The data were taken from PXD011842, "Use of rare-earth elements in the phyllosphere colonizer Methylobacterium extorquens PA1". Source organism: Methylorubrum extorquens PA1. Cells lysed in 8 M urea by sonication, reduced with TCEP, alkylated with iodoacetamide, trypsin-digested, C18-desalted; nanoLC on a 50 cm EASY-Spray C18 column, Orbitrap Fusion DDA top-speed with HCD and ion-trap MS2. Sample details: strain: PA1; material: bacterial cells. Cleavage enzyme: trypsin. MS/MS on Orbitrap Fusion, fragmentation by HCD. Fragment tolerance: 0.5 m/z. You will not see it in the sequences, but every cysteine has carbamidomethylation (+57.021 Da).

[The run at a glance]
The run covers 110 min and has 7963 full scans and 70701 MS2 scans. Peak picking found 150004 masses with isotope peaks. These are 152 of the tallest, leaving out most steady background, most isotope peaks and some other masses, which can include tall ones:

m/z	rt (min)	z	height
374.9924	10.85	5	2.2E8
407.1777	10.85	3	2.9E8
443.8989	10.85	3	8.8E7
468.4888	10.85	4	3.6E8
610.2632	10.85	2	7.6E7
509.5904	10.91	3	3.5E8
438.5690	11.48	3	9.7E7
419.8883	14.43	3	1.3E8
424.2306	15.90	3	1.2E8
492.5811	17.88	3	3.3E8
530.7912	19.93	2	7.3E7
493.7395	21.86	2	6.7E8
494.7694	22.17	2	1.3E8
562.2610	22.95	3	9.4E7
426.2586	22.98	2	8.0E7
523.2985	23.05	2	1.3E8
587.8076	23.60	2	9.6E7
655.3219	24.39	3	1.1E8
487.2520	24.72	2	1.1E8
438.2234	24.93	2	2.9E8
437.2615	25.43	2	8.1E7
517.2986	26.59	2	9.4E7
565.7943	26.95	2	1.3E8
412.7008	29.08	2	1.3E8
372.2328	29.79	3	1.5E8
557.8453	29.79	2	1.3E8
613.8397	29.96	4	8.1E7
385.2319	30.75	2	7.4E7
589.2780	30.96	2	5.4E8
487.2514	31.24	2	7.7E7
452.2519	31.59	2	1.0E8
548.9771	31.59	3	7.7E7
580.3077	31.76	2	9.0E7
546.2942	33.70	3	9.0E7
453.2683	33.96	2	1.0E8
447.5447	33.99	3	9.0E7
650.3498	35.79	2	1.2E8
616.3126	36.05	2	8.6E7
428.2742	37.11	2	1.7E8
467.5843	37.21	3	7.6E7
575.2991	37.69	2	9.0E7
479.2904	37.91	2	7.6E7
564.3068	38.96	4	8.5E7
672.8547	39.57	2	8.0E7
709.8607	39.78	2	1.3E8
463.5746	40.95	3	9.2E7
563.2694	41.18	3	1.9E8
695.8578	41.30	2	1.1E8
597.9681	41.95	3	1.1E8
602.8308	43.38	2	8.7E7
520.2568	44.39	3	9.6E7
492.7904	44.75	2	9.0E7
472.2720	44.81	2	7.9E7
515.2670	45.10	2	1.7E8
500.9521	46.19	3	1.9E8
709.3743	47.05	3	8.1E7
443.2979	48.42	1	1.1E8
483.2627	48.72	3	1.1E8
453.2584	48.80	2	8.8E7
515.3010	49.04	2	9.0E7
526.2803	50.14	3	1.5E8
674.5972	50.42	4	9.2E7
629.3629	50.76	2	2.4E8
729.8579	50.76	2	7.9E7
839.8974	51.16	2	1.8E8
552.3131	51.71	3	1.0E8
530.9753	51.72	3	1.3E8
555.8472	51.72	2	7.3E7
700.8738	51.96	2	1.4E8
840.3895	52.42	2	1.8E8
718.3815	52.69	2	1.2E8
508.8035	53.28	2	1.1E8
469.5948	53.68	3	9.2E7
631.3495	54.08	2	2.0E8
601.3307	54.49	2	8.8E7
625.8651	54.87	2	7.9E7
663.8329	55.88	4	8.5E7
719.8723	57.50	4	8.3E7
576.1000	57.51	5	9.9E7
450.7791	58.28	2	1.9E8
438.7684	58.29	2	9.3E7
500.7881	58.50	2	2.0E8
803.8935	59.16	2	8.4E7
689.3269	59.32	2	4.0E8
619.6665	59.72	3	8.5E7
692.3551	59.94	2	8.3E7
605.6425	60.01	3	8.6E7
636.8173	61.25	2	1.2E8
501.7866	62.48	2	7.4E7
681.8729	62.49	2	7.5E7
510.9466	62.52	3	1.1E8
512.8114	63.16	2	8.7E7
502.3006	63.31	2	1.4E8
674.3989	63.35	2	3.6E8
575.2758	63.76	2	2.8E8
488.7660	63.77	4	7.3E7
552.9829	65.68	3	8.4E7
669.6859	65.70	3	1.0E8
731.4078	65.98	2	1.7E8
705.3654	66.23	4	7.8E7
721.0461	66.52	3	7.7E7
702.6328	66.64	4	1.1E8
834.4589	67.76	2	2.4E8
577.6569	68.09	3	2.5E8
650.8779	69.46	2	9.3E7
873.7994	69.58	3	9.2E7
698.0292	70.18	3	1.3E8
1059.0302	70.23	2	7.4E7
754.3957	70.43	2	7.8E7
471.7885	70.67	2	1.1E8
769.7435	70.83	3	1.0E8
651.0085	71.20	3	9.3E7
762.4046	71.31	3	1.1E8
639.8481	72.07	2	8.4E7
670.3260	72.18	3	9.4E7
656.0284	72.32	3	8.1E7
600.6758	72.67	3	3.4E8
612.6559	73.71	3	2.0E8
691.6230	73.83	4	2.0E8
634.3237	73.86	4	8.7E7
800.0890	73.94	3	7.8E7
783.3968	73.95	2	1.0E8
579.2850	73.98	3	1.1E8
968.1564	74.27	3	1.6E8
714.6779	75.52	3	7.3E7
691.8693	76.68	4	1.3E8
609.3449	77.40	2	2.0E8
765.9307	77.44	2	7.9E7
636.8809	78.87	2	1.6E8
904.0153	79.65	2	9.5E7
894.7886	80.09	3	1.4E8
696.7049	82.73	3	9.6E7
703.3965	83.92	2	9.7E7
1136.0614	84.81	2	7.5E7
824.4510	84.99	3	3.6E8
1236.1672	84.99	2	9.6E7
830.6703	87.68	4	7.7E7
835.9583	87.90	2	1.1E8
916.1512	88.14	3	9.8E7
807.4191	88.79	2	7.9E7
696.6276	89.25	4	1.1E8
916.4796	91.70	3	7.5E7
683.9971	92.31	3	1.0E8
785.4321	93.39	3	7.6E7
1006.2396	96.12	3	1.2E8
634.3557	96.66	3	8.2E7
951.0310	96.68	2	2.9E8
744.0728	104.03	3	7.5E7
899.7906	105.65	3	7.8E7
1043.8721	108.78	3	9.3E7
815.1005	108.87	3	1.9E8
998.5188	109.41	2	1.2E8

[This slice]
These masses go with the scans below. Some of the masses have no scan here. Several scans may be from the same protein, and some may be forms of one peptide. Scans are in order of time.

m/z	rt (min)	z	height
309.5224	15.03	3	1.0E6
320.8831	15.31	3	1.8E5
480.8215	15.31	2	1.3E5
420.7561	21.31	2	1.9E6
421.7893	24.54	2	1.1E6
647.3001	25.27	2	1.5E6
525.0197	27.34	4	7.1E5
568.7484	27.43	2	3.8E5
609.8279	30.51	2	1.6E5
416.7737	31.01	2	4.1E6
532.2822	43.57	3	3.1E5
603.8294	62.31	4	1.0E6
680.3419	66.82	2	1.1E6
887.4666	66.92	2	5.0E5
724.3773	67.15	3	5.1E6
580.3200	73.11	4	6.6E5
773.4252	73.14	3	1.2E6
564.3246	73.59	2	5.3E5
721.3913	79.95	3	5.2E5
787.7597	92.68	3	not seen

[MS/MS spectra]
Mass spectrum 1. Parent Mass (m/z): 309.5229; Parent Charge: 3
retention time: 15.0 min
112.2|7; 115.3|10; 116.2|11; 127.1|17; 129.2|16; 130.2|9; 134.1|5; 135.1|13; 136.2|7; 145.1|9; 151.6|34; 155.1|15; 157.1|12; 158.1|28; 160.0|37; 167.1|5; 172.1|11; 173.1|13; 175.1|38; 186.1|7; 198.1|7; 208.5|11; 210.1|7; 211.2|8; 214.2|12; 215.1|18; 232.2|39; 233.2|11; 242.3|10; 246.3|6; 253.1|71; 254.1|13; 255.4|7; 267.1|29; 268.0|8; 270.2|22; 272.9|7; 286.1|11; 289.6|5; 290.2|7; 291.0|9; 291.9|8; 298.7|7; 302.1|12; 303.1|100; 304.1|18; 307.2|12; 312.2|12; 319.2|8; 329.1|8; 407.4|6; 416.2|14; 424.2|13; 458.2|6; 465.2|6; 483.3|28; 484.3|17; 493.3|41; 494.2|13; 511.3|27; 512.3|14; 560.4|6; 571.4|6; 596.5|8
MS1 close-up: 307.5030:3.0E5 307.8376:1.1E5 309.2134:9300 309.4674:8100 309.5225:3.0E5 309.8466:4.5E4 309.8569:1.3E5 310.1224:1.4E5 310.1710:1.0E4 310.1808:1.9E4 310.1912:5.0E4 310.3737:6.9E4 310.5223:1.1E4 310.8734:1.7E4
Best hit: LRPGSLAGR
Conf.: 99%
Lower-ranked matches: none
Protein: RsmB/NOP family class I SAM-dependent RNA methyltransferase (KEC54_16365, A0AAX3W9R4, Methylorubrum extorquens)
Identified fragments:
303.1 y3
253.1 b2-NH3
493.3 b5-H2O
232.2 y2
175.1 y1
158.1 y1-NH3
511.3 b5
270.2 b2
215.1 y2-NH3
416.2 y4
424.2 b4
494.2 b5-H2O isotope
157.1 y1-H2O
286.1 y3-NH3
329.1 y7²⁺
560.4 y6
407.4 y8²⁺

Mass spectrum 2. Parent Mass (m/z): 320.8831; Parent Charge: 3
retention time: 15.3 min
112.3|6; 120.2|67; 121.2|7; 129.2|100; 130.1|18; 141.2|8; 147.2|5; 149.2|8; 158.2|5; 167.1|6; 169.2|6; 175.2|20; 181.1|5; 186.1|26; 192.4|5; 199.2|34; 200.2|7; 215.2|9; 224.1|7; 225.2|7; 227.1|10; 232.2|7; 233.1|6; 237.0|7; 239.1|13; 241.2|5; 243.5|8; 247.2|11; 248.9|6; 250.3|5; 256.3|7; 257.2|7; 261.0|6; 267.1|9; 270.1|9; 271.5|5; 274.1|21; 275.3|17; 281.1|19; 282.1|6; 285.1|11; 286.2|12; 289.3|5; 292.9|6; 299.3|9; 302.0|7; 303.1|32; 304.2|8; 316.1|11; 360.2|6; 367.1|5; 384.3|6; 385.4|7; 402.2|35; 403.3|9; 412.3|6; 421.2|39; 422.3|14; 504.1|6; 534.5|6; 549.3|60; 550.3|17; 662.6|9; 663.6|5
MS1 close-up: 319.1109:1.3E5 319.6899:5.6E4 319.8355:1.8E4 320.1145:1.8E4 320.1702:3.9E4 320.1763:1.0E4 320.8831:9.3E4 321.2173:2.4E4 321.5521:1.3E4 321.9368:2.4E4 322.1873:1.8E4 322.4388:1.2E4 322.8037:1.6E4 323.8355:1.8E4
Best hit: GKLIFVRK
Conf.: 99%
Lower-ranked matches: none
Protein: Ubiquinol-cytochrome c reductase iron-sulfur subunit (petA, A0A1S1PAB1, Methylorubrum extorquens)
Identified fragments:
129.2 y1-H2O
120.2 Imm-F
549.3 y4
402.2 y3
303.1 y2
186.1 b2
281.1 b3-H2O
550.3 y4 isotope
286.2 y2-NH3
299.3 b3
403.3 y3 isotope
662.6 y5
412.3 b4
158.2 a2
147.2 y1

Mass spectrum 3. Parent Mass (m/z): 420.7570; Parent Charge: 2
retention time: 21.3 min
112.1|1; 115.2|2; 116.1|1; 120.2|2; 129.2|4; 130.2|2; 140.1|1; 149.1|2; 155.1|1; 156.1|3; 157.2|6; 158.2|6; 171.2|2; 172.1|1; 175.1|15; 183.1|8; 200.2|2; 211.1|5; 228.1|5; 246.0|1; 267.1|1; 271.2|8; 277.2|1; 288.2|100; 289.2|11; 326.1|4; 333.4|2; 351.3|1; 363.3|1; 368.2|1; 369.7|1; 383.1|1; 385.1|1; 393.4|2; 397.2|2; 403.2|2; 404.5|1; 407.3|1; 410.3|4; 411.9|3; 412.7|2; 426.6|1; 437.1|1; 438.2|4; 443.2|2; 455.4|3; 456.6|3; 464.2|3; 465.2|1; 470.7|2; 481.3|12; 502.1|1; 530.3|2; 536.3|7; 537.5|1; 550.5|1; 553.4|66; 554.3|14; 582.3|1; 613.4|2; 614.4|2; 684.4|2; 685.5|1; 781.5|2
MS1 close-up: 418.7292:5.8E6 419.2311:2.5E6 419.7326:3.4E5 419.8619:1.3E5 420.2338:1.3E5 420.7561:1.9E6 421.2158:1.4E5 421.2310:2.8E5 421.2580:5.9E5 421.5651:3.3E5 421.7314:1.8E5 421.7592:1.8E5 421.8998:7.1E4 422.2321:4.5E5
Best hit: RAPLDIR
Conf.: 99%
Lower-ranked matches: none
Protein: RsmB/NOP family class I SAM-dependent RNA methyltransferase (KEC54_16365, A0AAX3W9R4, Methylorubrum extorquens)
Identified fragments:
288.2 y2
553.4 b5
175.1 y1
554.3 b5 isotope
271.2 y2-NH3
536.3 b5-NH3
157.2 y1-H2O
211.1 b2-NH3
228.1 b2
129.2 a1
410.3 a4
438.2 b4
411.9 precursor-H2O²⁺
613.4 y5
684.4 y6
537.5 b5-NH3 isotope

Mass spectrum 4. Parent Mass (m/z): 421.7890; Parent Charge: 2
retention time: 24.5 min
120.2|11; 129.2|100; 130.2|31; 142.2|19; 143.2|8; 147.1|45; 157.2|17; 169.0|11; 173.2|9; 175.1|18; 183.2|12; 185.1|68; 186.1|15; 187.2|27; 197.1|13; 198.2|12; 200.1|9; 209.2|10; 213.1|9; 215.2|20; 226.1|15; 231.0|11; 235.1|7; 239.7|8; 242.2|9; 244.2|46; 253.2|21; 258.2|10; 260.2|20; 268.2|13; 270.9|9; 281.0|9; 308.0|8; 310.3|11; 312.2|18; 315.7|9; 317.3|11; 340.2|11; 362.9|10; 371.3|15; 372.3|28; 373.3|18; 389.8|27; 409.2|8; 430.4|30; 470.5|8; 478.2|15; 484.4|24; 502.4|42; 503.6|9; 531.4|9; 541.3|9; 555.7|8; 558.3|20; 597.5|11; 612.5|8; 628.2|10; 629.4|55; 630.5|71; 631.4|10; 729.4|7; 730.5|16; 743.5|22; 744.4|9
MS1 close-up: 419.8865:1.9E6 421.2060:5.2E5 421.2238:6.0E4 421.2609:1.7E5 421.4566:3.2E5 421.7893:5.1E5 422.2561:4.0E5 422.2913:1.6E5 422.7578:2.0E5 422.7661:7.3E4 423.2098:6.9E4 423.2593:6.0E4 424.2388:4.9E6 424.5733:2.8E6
Best hit: VLKEILK
Conf.: 95%
Lower-ranked matches: none
Protein: DUF2312 domain-containing protein (KEC54_00620, A0AAX3WFF4, Methylorubrum extorquens)
Identified fragments:
129.2 y1-H2O
630.5 y5
185.1 a2
147.1 y1
502.4 y4
372.3 y6²⁺
484.4 y4-H2O
743.5 y6
260.2 y2
373.3 y3
631.4 y5 isotope
242.2 y2-H2O
213.1 b2
744.4 y6 isotope
612.5 y5-H2O

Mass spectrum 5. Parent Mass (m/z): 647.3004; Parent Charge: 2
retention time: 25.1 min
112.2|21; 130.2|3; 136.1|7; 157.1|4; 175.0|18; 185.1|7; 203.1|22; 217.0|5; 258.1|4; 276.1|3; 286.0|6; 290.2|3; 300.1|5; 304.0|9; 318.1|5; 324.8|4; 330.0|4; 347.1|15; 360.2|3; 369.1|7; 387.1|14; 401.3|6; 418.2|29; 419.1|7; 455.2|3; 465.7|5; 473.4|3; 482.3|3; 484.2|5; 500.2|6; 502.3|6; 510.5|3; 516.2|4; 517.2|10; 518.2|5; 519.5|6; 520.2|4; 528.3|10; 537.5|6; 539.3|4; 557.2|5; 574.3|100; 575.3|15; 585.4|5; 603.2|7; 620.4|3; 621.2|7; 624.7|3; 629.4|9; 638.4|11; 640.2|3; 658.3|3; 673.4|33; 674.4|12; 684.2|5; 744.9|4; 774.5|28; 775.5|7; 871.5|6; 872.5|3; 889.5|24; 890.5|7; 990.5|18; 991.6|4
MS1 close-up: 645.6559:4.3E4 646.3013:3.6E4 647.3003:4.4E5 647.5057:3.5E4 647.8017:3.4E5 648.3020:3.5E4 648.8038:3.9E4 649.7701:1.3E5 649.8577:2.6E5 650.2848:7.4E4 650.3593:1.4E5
Best hit: SDTTDTVGVAGDR
Conf.: 99%
Lower-ranked matches: none
Protein: DUF2312 domain-containing protein (KEC54_00620, A0AAX3WFF4, Methylorubrum extorquens)
Identified fragments:
574.3 y6
673.4 y7
418.2 y4
774.5 y8
889.5 y9
203.1 b2
175.0 y1 or a2
990.5 y10
347.1 y3
575.3 y6 isotope
387.1 b4-H2O
674.4 y7 isotope
638.4 precursor-H2O²⁺
517.2 y5
304.0 b3
890.5 y9 isotope
621.2 b6
603.2 b6-H2O
775.5 y8 isotope
185.1 b2-H2O
419.1 y4 isotope
502.3 b5-H2O
500.2 y5-NH3
401.3 y4-NH3
871.5 y9-H2O
286.0 b3-H2O
557.2 y6-NH3
520.2 b5
991.6 y10 isotope
157.1 y1-H2O
290.2 y2
276.1 a3

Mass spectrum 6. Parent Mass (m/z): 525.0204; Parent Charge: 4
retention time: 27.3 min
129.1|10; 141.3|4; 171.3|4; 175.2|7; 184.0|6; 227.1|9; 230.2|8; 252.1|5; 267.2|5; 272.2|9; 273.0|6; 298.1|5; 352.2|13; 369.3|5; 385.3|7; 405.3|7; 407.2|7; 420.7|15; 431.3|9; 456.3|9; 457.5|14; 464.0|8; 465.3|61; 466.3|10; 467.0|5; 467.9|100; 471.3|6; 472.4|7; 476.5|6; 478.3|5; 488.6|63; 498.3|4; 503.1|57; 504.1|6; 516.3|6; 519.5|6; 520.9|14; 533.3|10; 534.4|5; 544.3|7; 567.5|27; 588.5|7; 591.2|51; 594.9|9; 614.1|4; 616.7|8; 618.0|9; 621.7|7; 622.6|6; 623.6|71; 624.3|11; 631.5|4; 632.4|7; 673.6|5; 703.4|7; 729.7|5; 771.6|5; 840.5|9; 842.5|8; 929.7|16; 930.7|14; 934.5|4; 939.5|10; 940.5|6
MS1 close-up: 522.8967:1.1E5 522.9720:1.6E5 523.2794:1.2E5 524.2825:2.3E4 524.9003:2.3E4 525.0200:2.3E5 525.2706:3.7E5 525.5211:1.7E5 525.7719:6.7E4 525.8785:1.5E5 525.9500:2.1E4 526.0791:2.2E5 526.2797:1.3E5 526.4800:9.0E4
Best hit: AGTPAAEREDAVPEAVKTER
Conf.: 99%
Lower-ranked matches: none
Protein: tRNA-2-methylthio-N(6)-dimethylallyladenosine synthase (miaB, A9VYZ9, Methylorubrum extorquens)
Identified fragments:
623.6 y17³⁺
465.3 y8²⁺
591.2 y16³⁺
567.5 y15³⁺
929.7 y8
520.9 precursor-H2O⁴⁺
352.2 y6²⁺
624.3 b13-H2O²⁺
129.1 b2
533.3 y4
230.2 b3
632.4 y5
405.3 y3
703.4 y6
175.2 y1
516.3 y4-NH3
934.5 y17²⁺

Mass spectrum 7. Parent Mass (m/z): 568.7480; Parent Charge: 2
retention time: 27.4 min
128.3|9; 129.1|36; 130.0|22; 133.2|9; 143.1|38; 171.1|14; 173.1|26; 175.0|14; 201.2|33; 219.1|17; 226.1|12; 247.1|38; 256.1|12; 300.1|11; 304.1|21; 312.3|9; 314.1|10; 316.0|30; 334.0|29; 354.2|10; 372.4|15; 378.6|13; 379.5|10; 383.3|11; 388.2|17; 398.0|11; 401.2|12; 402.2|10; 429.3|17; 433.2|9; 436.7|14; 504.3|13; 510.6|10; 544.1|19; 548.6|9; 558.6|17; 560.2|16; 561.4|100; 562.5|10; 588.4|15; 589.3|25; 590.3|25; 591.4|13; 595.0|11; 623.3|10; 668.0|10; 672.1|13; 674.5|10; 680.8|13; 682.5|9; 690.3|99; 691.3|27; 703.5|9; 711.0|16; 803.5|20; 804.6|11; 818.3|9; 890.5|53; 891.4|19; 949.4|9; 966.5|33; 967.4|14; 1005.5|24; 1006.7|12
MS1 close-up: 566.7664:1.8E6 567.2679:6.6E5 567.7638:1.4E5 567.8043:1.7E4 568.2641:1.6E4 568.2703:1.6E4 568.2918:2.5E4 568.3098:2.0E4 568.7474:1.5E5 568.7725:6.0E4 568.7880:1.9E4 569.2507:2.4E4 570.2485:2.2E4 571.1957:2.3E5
Best hit: MDSLEGAEER
Conf.: 99%
Lower-ranked matches: none
Protein: Uncharacterized protein (KEC54_14515, A0A1P8QTX8, Methylorubrum extorquens)
Identified fragments:
561.4 y5
690.3 y6
890.5 y8
247.1 b2
316.0 b3-H2O
334.0 b3
691.3 y6 isotope
1005.5 y9
304.1 y2
803.5 y7
891.4 y8 isotope
429.3 b4-H2O
219.1 a2
175.0 y1
504.3 y4
804.6 y7 isotope
562.5 y5 isotope
433.2 y3

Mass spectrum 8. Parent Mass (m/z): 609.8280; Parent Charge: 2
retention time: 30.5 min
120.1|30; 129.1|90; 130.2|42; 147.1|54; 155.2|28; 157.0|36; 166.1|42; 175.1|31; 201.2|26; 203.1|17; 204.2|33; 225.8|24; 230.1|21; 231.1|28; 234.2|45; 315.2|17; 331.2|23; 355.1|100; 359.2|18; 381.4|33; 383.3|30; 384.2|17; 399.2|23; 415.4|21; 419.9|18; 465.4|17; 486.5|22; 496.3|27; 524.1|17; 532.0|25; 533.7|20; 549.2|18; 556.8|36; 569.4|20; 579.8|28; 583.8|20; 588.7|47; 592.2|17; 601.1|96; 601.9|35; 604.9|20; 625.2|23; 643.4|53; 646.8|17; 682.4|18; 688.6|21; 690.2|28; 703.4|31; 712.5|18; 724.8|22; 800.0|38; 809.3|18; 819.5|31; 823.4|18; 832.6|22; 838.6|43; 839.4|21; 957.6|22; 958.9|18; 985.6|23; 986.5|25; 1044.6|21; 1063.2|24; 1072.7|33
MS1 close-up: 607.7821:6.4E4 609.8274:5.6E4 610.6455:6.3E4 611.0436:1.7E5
Best hit: RPEIAAAEFSK
Conf.: 99%
Lower-ranked matches: none
Protein: AAA family ATPase (BK022_17935, A0A1S1P4R8, Methylorubrum extorquens)
Identified fragments:
355.1 a3
601.1 precursor-H2O²⁺
129.1 a1 or y1-H2O
147.1 y1
234.2 y2
838.6 b8
1072.7 b10
381.4 y3
383.3 b3
120.1 Imm-F
496.3 b4
532.0 y10²⁺
985.6 b9
839.4 b8 isotope
1044.6 y10-H2O or a10

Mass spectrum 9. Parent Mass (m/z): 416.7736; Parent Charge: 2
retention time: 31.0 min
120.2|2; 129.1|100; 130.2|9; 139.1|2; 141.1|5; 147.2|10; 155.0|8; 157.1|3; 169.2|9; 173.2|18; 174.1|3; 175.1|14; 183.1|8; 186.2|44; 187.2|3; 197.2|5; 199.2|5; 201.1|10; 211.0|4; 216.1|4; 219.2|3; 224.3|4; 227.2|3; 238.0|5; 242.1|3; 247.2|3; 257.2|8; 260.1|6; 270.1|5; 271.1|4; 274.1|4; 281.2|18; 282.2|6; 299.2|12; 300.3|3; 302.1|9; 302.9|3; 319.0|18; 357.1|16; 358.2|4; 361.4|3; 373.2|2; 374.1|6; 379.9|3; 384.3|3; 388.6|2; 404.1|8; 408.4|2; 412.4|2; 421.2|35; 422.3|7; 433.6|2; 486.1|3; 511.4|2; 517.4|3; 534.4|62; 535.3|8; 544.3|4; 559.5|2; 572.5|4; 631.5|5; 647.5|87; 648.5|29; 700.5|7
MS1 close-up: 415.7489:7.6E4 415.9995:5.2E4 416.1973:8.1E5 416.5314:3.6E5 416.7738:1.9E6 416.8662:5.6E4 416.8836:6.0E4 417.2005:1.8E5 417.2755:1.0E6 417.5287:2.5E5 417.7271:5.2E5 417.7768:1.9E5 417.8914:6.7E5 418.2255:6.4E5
Compared with scan 2, this peptide measures about 128.09 Da lighter. Recurring here: scan 2's b2, b3 and b4. Shifted by that mass: scan 2's y2 to 175.1 (y1 here), y3 to 274.1 (y2 here), y4 to 421.2 (y3 here), y5 to 534.4 (y4 here).
Best hit: GKLIFVR
Conf.: 99%
Lower-ranked matches: none
Protein: Ubiquinol-cytochrome c reductase iron-sulfur subunit (petA, A0A1S1PAB1, Methylorubrum extorquens)
Identified fragments:
647.5 y5
534.4 y4
186.2 b2
421.2 y3
648.5 y5 isotope
281.2 b3-H2O
175.1 y1
299.2 b3
169.2 b2-NH3
535.3 y4 isotope
257.2 y2-NH3
422.3 y3 isotope
274.1 y2
157.1 y1-H2O
412.4 b4
559.5 b5
120.2 Imm-F

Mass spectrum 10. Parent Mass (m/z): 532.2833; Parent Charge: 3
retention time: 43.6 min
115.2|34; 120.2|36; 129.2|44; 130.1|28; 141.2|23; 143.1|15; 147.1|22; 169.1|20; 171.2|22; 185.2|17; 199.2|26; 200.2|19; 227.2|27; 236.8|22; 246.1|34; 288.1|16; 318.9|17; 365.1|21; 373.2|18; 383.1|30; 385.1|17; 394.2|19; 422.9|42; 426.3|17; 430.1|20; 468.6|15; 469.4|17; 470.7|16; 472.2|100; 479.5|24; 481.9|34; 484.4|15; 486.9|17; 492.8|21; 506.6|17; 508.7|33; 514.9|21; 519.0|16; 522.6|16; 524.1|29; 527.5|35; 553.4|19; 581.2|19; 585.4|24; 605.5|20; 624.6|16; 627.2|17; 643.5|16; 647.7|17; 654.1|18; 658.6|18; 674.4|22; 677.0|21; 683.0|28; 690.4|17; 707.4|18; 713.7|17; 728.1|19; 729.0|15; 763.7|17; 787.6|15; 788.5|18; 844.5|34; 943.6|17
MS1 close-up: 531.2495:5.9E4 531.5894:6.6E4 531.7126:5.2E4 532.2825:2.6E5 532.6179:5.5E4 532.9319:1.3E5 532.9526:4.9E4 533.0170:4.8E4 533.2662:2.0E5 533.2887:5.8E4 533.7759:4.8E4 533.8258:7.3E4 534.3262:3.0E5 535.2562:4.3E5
Best hit: APAVDVVVGPQSYHR
Conf.: 90%
Lower-ranked matches: none
Protein: tRNA-2-methylthio-N(6)-dimethylallyladenosine synthase (miaB, A9VYZ9, Methylorubrum extorquens)
Identified fragments:
472.2 y8²⁺
422.9 y7²⁺
844.5 y7
508.7 y14³⁺ or b11-H2O²⁺
141.2 a2
169.1 b2
553.4 b6
690.4 y5
943.6 y8

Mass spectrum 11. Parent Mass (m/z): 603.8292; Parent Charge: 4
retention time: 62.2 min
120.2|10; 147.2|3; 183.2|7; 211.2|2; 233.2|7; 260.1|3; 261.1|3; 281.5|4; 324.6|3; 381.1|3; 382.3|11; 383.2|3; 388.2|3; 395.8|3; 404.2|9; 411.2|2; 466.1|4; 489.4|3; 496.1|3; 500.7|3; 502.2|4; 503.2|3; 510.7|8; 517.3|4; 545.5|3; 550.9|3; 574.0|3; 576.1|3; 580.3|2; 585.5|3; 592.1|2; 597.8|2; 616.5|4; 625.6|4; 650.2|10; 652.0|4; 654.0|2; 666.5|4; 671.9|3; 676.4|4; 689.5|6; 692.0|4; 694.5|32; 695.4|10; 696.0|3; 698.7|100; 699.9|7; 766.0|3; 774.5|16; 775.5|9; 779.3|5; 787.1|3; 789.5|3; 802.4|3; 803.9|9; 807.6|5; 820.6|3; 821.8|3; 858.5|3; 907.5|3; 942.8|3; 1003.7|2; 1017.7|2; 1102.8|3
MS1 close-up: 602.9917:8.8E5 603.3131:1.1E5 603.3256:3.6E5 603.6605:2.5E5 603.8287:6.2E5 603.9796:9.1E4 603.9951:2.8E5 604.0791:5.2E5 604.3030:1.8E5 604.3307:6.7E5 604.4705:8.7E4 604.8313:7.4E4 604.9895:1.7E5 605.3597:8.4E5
Best hit: RGPAPTNLPIPPYAFESDTKIK
Conf.: 99%
Lower-ranked matches: none
Protein: Ubiquinol-cytochrome c reductase iron-sulfur subunit (petA, A0A1S1PAB1, Methylorubrum extorquens)
Identified fragments:
698.7 y12²⁺
694.5 b7
382.3 b4
120.2 Imm-F
695.4 b7 isotope
650.2 y11²⁺
404.2 b8²⁺
803.9 y14²⁺
807.6 b8
789.5 b8-H2O
388.2 y3
489.4 y4
383.2 b4 isotope
820.6 y7
260.1 y2
147.2 y1
580.3 b6
1017.7 b10

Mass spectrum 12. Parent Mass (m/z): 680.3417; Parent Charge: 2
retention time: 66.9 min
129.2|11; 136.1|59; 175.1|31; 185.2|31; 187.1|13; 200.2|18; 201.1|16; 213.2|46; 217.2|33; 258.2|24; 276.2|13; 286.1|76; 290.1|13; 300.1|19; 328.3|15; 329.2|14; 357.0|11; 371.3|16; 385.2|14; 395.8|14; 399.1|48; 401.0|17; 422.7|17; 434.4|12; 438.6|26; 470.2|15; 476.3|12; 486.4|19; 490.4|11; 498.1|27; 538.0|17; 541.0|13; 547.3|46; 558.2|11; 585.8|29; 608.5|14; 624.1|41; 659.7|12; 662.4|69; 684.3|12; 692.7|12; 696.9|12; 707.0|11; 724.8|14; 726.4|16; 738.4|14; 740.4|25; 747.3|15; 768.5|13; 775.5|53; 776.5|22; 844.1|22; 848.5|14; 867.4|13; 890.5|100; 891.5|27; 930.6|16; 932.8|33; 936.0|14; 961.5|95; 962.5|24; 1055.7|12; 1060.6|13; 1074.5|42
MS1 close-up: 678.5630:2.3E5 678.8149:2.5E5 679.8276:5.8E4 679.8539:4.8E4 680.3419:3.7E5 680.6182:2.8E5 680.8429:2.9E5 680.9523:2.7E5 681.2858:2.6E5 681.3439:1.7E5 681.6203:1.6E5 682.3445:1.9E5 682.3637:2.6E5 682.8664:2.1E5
Best hit: ADVLADLDGTVDR
Conf.: 99%
Lower-ranked matches: none
Protein: RsmB/NOP family class I SAM-dependent RNA methyltransferase (KEC54_16365, A0AAX3W9R4, Methylorubrum extorquens)
Identified fragments:
890.5 y8
961.5 y9
286.1 b3
662.4 y6
775.5 y7
547.3 y5
1074.5 y10
175.1 y1
891.5 y8 isotope
962.5 y9 isotope
258.2 a3
776.5 y7 isotope
538.0 y10²⁺
470.2 b5
187.1 b2
290.1 y2
490.4 y4

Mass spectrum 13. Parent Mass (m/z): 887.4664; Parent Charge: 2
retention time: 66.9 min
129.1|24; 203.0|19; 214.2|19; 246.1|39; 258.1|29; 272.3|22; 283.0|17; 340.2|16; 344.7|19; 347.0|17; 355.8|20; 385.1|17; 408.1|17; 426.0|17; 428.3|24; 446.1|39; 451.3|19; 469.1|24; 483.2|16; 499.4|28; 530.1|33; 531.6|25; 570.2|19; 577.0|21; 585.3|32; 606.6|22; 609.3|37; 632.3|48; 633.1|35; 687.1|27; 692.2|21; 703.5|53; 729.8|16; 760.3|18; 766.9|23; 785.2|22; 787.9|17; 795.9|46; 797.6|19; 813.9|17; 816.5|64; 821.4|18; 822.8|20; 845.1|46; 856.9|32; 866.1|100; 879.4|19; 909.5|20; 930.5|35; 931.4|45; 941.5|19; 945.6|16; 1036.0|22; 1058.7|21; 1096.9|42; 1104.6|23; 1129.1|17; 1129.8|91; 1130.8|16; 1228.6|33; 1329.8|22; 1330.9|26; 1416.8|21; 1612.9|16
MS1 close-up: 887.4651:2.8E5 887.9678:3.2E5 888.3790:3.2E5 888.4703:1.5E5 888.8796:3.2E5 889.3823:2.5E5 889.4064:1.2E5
Best hit: GGVGSSTVAQNLAWTVAR
Conf.: 99%
Lower-ranked matches: none
Protein: AAA family ATPase (BK022_17935, A0A1S1P4R8, Methylorubrum extorquens)
Identified fragments:
1129.8 y10
816.5 y7
703.5 y6
632.3 y5
246.1 y2
446.1 y4
930.5 y8
530.1 y9²⁺
1228.6 y11
428.3 y4-H2O
1329.8 y12
1416.8 y13
214.2 b3
941.5 b11-NH3
879.4 precursor-NH3²⁺
1130.8 y10 isotope
340.2 b5-H2O

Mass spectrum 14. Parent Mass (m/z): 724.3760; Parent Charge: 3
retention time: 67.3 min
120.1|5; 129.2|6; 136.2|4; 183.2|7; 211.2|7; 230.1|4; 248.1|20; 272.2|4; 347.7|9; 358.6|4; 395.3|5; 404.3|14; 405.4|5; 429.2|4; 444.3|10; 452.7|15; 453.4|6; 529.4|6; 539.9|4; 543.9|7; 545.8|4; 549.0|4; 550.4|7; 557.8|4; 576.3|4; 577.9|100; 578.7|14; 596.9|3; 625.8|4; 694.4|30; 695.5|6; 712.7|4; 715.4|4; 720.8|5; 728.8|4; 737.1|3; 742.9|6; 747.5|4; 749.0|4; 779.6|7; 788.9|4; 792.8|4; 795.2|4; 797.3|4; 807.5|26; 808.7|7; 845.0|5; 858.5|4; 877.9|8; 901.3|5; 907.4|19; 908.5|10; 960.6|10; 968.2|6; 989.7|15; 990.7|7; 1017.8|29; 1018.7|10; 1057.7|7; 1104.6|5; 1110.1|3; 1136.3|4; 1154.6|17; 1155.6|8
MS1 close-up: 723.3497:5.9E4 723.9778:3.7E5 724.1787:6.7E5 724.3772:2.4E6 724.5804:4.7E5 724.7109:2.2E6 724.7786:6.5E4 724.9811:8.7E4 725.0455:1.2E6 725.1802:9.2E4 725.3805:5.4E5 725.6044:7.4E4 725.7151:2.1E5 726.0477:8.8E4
Relative to scan 11, this peptide measures about 241.18 Da lighter. Shared peaks include scan 11's b7, b8, b8²⁺ and b10. Moved by the same mass, divided by the ion's charge: scan 11's y4 to 248.1 (y2 here), y12²⁺ to 577.9 (y10²⁺ here).
Best hit: RGPAPTNLPIPPYAFESDTK
Conf.: 90%
Lower-ranked matches: none
Protein: Ubiquinol-cytochrome c reductase iron-sulfur subunit (petA, A0A1S1PAB1, Methylorubrum extorquens)
Identified fragments:
577.9 y10²⁺
694.4 b7
1017.8 b10
807.5 b8
248.1 y2
1154.6 y10
452.7 b9²⁺
404.3 b8²⁺
1018.7 b10 isotope
960.6 y8
347.7 b7²⁺
1155.6 y10 isotope
808.7 b8 isotope
1057.7 y9
695.5 b7 isotope
120.1 Imm-F
230.1 y2-H2O
136.2 Imm-Y

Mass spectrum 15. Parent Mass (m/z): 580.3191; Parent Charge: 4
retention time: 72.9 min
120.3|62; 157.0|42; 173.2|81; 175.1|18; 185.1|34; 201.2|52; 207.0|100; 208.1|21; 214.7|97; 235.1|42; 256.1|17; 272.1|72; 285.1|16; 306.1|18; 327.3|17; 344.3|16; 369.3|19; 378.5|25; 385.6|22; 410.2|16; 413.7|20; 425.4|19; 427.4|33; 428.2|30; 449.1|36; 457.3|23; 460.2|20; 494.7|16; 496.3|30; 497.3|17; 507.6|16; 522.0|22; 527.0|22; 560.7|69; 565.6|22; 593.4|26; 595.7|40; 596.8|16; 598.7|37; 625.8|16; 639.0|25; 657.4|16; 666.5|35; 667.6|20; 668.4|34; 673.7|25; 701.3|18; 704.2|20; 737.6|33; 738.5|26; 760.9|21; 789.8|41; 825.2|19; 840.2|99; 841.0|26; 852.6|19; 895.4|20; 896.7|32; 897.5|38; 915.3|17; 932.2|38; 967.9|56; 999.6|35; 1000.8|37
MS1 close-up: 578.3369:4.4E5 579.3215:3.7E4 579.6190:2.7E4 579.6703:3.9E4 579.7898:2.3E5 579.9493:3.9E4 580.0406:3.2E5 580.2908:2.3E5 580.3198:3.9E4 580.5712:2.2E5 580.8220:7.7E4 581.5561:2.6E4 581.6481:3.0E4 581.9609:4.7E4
Best hit: SLALAAITGNAAHIIATDADPRR
Conf.: 99%
Lower-ranked matches: none
Protein: RsmB/NOP family class I SAM-dependent RNA methyltransferase (KEC54_16365, A0AAX3W9R4, Methylorubrum extorquens)
Identified fragments:
840.2 y16²⁺
214.7 y3²⁺
173.2 a2
272.1 b3
967.9 y19²⁺
201.2 b2
157.0 y1-H2O
789.8 y15²⁺
932.2 y18²⁺
668.4 y12²⁺
896.7 y17²⁺
760.9 y14²⁺
895.4 b10-NH3
704.2 y13²⁺
175.1 y1
410.2 y3-H2O

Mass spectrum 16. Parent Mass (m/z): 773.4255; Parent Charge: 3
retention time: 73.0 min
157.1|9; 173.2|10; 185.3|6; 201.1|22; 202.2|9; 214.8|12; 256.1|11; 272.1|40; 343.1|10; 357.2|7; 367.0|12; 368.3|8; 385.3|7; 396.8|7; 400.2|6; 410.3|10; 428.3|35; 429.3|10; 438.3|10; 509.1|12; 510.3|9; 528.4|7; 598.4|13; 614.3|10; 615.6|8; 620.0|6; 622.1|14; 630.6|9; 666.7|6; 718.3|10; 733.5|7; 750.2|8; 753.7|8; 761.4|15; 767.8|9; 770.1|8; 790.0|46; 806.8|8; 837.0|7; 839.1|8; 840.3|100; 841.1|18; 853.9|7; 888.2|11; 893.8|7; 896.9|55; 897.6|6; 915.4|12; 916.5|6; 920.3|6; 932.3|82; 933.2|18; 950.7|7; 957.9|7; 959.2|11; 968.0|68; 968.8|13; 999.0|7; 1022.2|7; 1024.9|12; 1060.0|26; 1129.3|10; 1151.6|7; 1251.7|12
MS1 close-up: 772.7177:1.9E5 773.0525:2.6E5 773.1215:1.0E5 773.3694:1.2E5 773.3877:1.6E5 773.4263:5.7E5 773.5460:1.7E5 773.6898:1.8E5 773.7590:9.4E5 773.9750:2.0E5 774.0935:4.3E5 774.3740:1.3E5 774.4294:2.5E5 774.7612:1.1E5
Same neutral mass as scan 15, at another charge and at about the same time. The peaks in common include that scan's b2, b3, y3²⁺, y14²⁺, y16²⁺, y17²⁺, y18²⁺ and y19²⁺.
Best hit: SLALAAITGNAAHIIATDADPRR
Conf.: 90%
Lower-ranked matches: none
Protein: RsmB/NOP family class I SAM-dependent RNA methyltransferase (KEC54_16365, A0AAX3W9R4, Methylorubrum extorquens)
Identified fragments:
840.3 y16²⁺
932.3 y18²⁺
968.0 y19²⁺
896.9 y17²⁺
272.1 b3
428.3 y3
1060.0 y21²⁺
201.1 b2
761.4 y14²⁺
598.4 y17³⁺
214.8 y3²⁺
429.3 y3 isotope
614.3 y5
173.2 a2
410.3 y3-H2O
438.3 b5-H2O
157.1 y1-H2O
357.2 a4
385.3 b4

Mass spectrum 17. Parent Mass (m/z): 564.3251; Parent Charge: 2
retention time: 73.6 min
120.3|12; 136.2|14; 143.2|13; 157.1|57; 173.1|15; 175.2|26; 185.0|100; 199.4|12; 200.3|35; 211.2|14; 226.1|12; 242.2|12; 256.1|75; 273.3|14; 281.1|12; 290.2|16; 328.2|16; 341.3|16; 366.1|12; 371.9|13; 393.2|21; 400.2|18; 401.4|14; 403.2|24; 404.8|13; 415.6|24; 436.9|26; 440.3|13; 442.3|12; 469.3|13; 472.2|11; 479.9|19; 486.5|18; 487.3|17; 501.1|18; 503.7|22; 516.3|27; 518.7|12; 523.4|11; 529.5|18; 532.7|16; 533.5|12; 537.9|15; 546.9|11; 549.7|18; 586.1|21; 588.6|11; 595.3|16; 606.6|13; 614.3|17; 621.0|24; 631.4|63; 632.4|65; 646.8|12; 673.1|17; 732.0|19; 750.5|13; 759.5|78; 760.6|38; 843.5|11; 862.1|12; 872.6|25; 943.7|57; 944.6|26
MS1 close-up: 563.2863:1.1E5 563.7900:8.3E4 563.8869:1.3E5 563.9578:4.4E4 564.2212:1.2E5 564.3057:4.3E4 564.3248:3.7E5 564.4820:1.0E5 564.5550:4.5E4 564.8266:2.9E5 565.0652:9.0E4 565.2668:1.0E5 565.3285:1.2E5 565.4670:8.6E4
Best hit: LAALQDLLDR
Conf.: 99%
Lower-ranked matches: none
Protein: tRNA-2-methylthio-N(6)-dimethylallyladenosine synthase (miaB, A9VYZ9, Methylorubrum extorquens)
Identified fragments:
185.0 b2
759.5 y6
256.1 b3
631.4 y5
157.1 a2
943.7 y8
760.6 y6 isotope
516.3 y4
944.6 y8 isotope
436.9 y7²⁺
175.2 y1
872.6 y7
403.2 y3
341.3 a4
290.2 y2
595.3 b6-NH3

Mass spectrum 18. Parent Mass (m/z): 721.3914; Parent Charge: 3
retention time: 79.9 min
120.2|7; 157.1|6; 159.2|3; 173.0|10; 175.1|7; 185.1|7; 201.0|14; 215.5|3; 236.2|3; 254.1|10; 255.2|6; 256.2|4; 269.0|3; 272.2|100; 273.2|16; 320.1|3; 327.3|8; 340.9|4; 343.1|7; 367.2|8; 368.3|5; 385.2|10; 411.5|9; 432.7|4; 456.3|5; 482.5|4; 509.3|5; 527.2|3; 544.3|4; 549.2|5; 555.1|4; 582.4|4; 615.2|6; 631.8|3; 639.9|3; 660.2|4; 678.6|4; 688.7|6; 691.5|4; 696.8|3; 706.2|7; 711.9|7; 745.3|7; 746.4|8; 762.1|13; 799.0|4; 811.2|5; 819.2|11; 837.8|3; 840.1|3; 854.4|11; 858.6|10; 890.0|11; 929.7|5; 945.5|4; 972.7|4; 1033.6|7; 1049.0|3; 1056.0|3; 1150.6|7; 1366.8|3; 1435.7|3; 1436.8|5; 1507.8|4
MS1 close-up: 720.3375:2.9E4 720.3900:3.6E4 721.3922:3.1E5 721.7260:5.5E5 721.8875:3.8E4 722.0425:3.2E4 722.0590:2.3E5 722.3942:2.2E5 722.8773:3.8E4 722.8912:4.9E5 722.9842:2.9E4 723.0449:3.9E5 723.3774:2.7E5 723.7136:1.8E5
Against scan 15, the neutral mass is about 156.09 Da lighter. Recurring here: that scan's b2 and y1. Shifted by that mass, divided by the ion's charge: that scan's y16²⁺ to 762.1 (y15²⁺ here), y18²⁺ to 854.4 (y17²⁺ here).
Best hit: SLALAAITGNAAHIIATDADPR
Conf.: 99%
Lower-ranked matches: none
Protein: RsmB/NOP family class I SAM-dependent RNA methyltransferase (KEC54_16365, A0AAX3W9R4, Methylorubrum extorquens)
Identified fragments:
272.2 y2 or b3
201.0 b2
762.1 y15²⁺
854.4 y17²⁺
173.0 a2
385.2 b4
254.1 b3-H2O or y2-H2O
411.5 y12-H2O³⁺
367.2 b4-H2O
745.3 y7
175.1 y1
157.1 y1-H2O
456.3 b5
509.3 b6-H2O
527.2 b6

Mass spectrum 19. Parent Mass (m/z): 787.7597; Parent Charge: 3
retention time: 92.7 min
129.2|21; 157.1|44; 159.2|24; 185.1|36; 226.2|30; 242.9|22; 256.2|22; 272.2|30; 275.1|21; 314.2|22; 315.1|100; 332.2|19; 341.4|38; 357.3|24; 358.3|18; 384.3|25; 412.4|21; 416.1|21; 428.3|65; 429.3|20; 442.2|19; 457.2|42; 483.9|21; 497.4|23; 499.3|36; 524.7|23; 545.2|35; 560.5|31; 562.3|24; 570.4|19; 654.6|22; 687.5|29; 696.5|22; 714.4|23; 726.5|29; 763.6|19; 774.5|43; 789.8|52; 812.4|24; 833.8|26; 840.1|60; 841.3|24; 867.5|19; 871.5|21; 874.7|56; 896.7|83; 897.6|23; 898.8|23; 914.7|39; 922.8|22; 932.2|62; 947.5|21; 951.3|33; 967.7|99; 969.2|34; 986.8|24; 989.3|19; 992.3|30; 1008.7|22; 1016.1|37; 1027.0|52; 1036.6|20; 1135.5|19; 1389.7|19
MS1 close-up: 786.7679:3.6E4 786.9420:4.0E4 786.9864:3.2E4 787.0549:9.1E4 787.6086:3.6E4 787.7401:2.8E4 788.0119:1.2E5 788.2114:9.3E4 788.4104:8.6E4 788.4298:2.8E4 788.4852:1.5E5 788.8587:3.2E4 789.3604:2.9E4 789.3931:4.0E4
Against scan 16, this peptide measures about 43.00 Da heavier. Recurring here: that scan's y16²⁺, y17²⁺ and y18²⁺. Moved by the same mass: that scan's b3 to 315.1.
Best hit: [+43.0058]-SLALAAITGNAAHIIATDADPRR
Conf.: 90%
Lower-ranked matches: none
Protein: RsmB/NOP family class I SAM-dependent RNA methyltransferase (KEC54_16365, A0AAX3W9R4, Methylorubrum extorquens)
Identified fragments:
315.1 b3
967.7 y19²⁺ or b20²⁺
896.7 y17²⁺
428.3 y3 or b4
932.2 y18²⁺
840.1 y16²⁺
874.7 b18²⁺
789.8 y15²⁺
157.1 y1-H2O
1016.1 b21²⁺
499.3 b5
560.5 y16³⁺
272.2 y4²⁺
812.4 y7-H2O
314.2 y2-NH3
570.4 b6
1389.7 y13-NH3

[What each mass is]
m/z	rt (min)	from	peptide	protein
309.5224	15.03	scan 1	LRPGSLAGR	RsmB/NOP family class I SAM-dependent RNA methyltransferase (A0AAX3W9R4)
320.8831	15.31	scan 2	GKLIFVRK	petA
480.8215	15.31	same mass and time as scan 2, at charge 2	GKLIFVRK	petA
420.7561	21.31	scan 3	RAPLDIR	RsmB/NOP family class I SAM-dependent RNA methyltransferase (A0AAX3W9R4)
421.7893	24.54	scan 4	VLKEILK	DUF2312 domain-containing protein (A0AAX3WFF4)
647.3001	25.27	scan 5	SDTTDTVGVAGDR	DUF2312 domain-containing protein (A0AAX3WFF4)
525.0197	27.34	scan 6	AGTPAAEREDAVPEAVKTER	miaB
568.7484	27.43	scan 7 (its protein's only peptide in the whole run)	MDSLEGAEER	Uncharacterized protein (A0A1P8QTX8) (rests on one peptide)
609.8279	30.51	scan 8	RPEIAAAEFSK	AAA family ATPase (A0A1S1P4R8)
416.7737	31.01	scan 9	GKLIFVR	petA
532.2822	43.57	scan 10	APAVDVVVGPQSYHR	miaB
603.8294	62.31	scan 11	RGPAPTNLPIPPYAFESDTKIK	petA
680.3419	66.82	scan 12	ADVLADLDGTVDR	RsmB/NOP family class I SAM-dependent RNA methyltransferase (A0AAX3W9R4)
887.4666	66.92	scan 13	GGVGSSTVAQNLAWTVAR	AAA family ATPase (A0A1S1P4R8)
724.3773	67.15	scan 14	RGPAPTNLPIPPYAFESDTK	petA
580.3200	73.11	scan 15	SLALAAITGNAAHIIATDADPRR	RsmB/NOP family class I SAM-dependent RNA methyltransferase (A0AAX3W9R4)
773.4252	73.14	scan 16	SLALAAITGNAAHIIATDADPRR	RsmB/NOP family class I SAM-dependent RNA methyltransferase (A0AAX3W9R4)
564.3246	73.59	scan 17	LAALQDLLDR	miaB
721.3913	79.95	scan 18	SLALAAITGNAAHIIATDADPR	RsmB/NOP family class I SAM-dependent RNA methyltransferase (A0AAX3W9R4)
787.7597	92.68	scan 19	[+43.0058]-SLALAAITGNAAHIIATDADPRR	RsmB/NOP family class I SAM-dependent RNA methyltransferase (A0AAX3W9R4)

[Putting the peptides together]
- Scans 1, 3, 12, 15, 16, 18 and 19: 5 peptides of RsmB/NOP family class I SAM-dependent RNA methyltransferase (KEC54_16365, A0AAX3W9R4, Methylorubrum extorquens). These scans cover residues 172-178, 265-287, 314-326 and 349-357 of its 449 residues.
- Scans 2, 9, 11 and 14: 4 peptides of Ubiquinol-cytochrome c reductase iron-sulfur subunit (petA, A0A1S1PAB1, Methylorubrum extorquens). These scans cover residues 69-76 and 151-172 of its 182 residues.
- Scans 4 and 5: 2 peptides of DUF2312 domain-containing protein (KEC54_00620, A0AAX3WFF4, Methylorubrum extorquens). These scans cover residues 2-14 and 52-58 of its 91 residues.
- Scans 6, 10 and 17: 3 peptides of tRNA-2-methylthio-N(6)-dimethylallyladenosine synthase (miaB, A9VYZ9, Methylorubrum extorquens). These scans cover residues 98-112 and 342-371 of its 446 residues.
- Scans 8 and 13: 2 peptides of AAA family ATPase (BK022_17935, A0A1S1P4R8, Methylorubrum extorquens). These scans cover residues 158-175 and 330-340 of its 414 residues.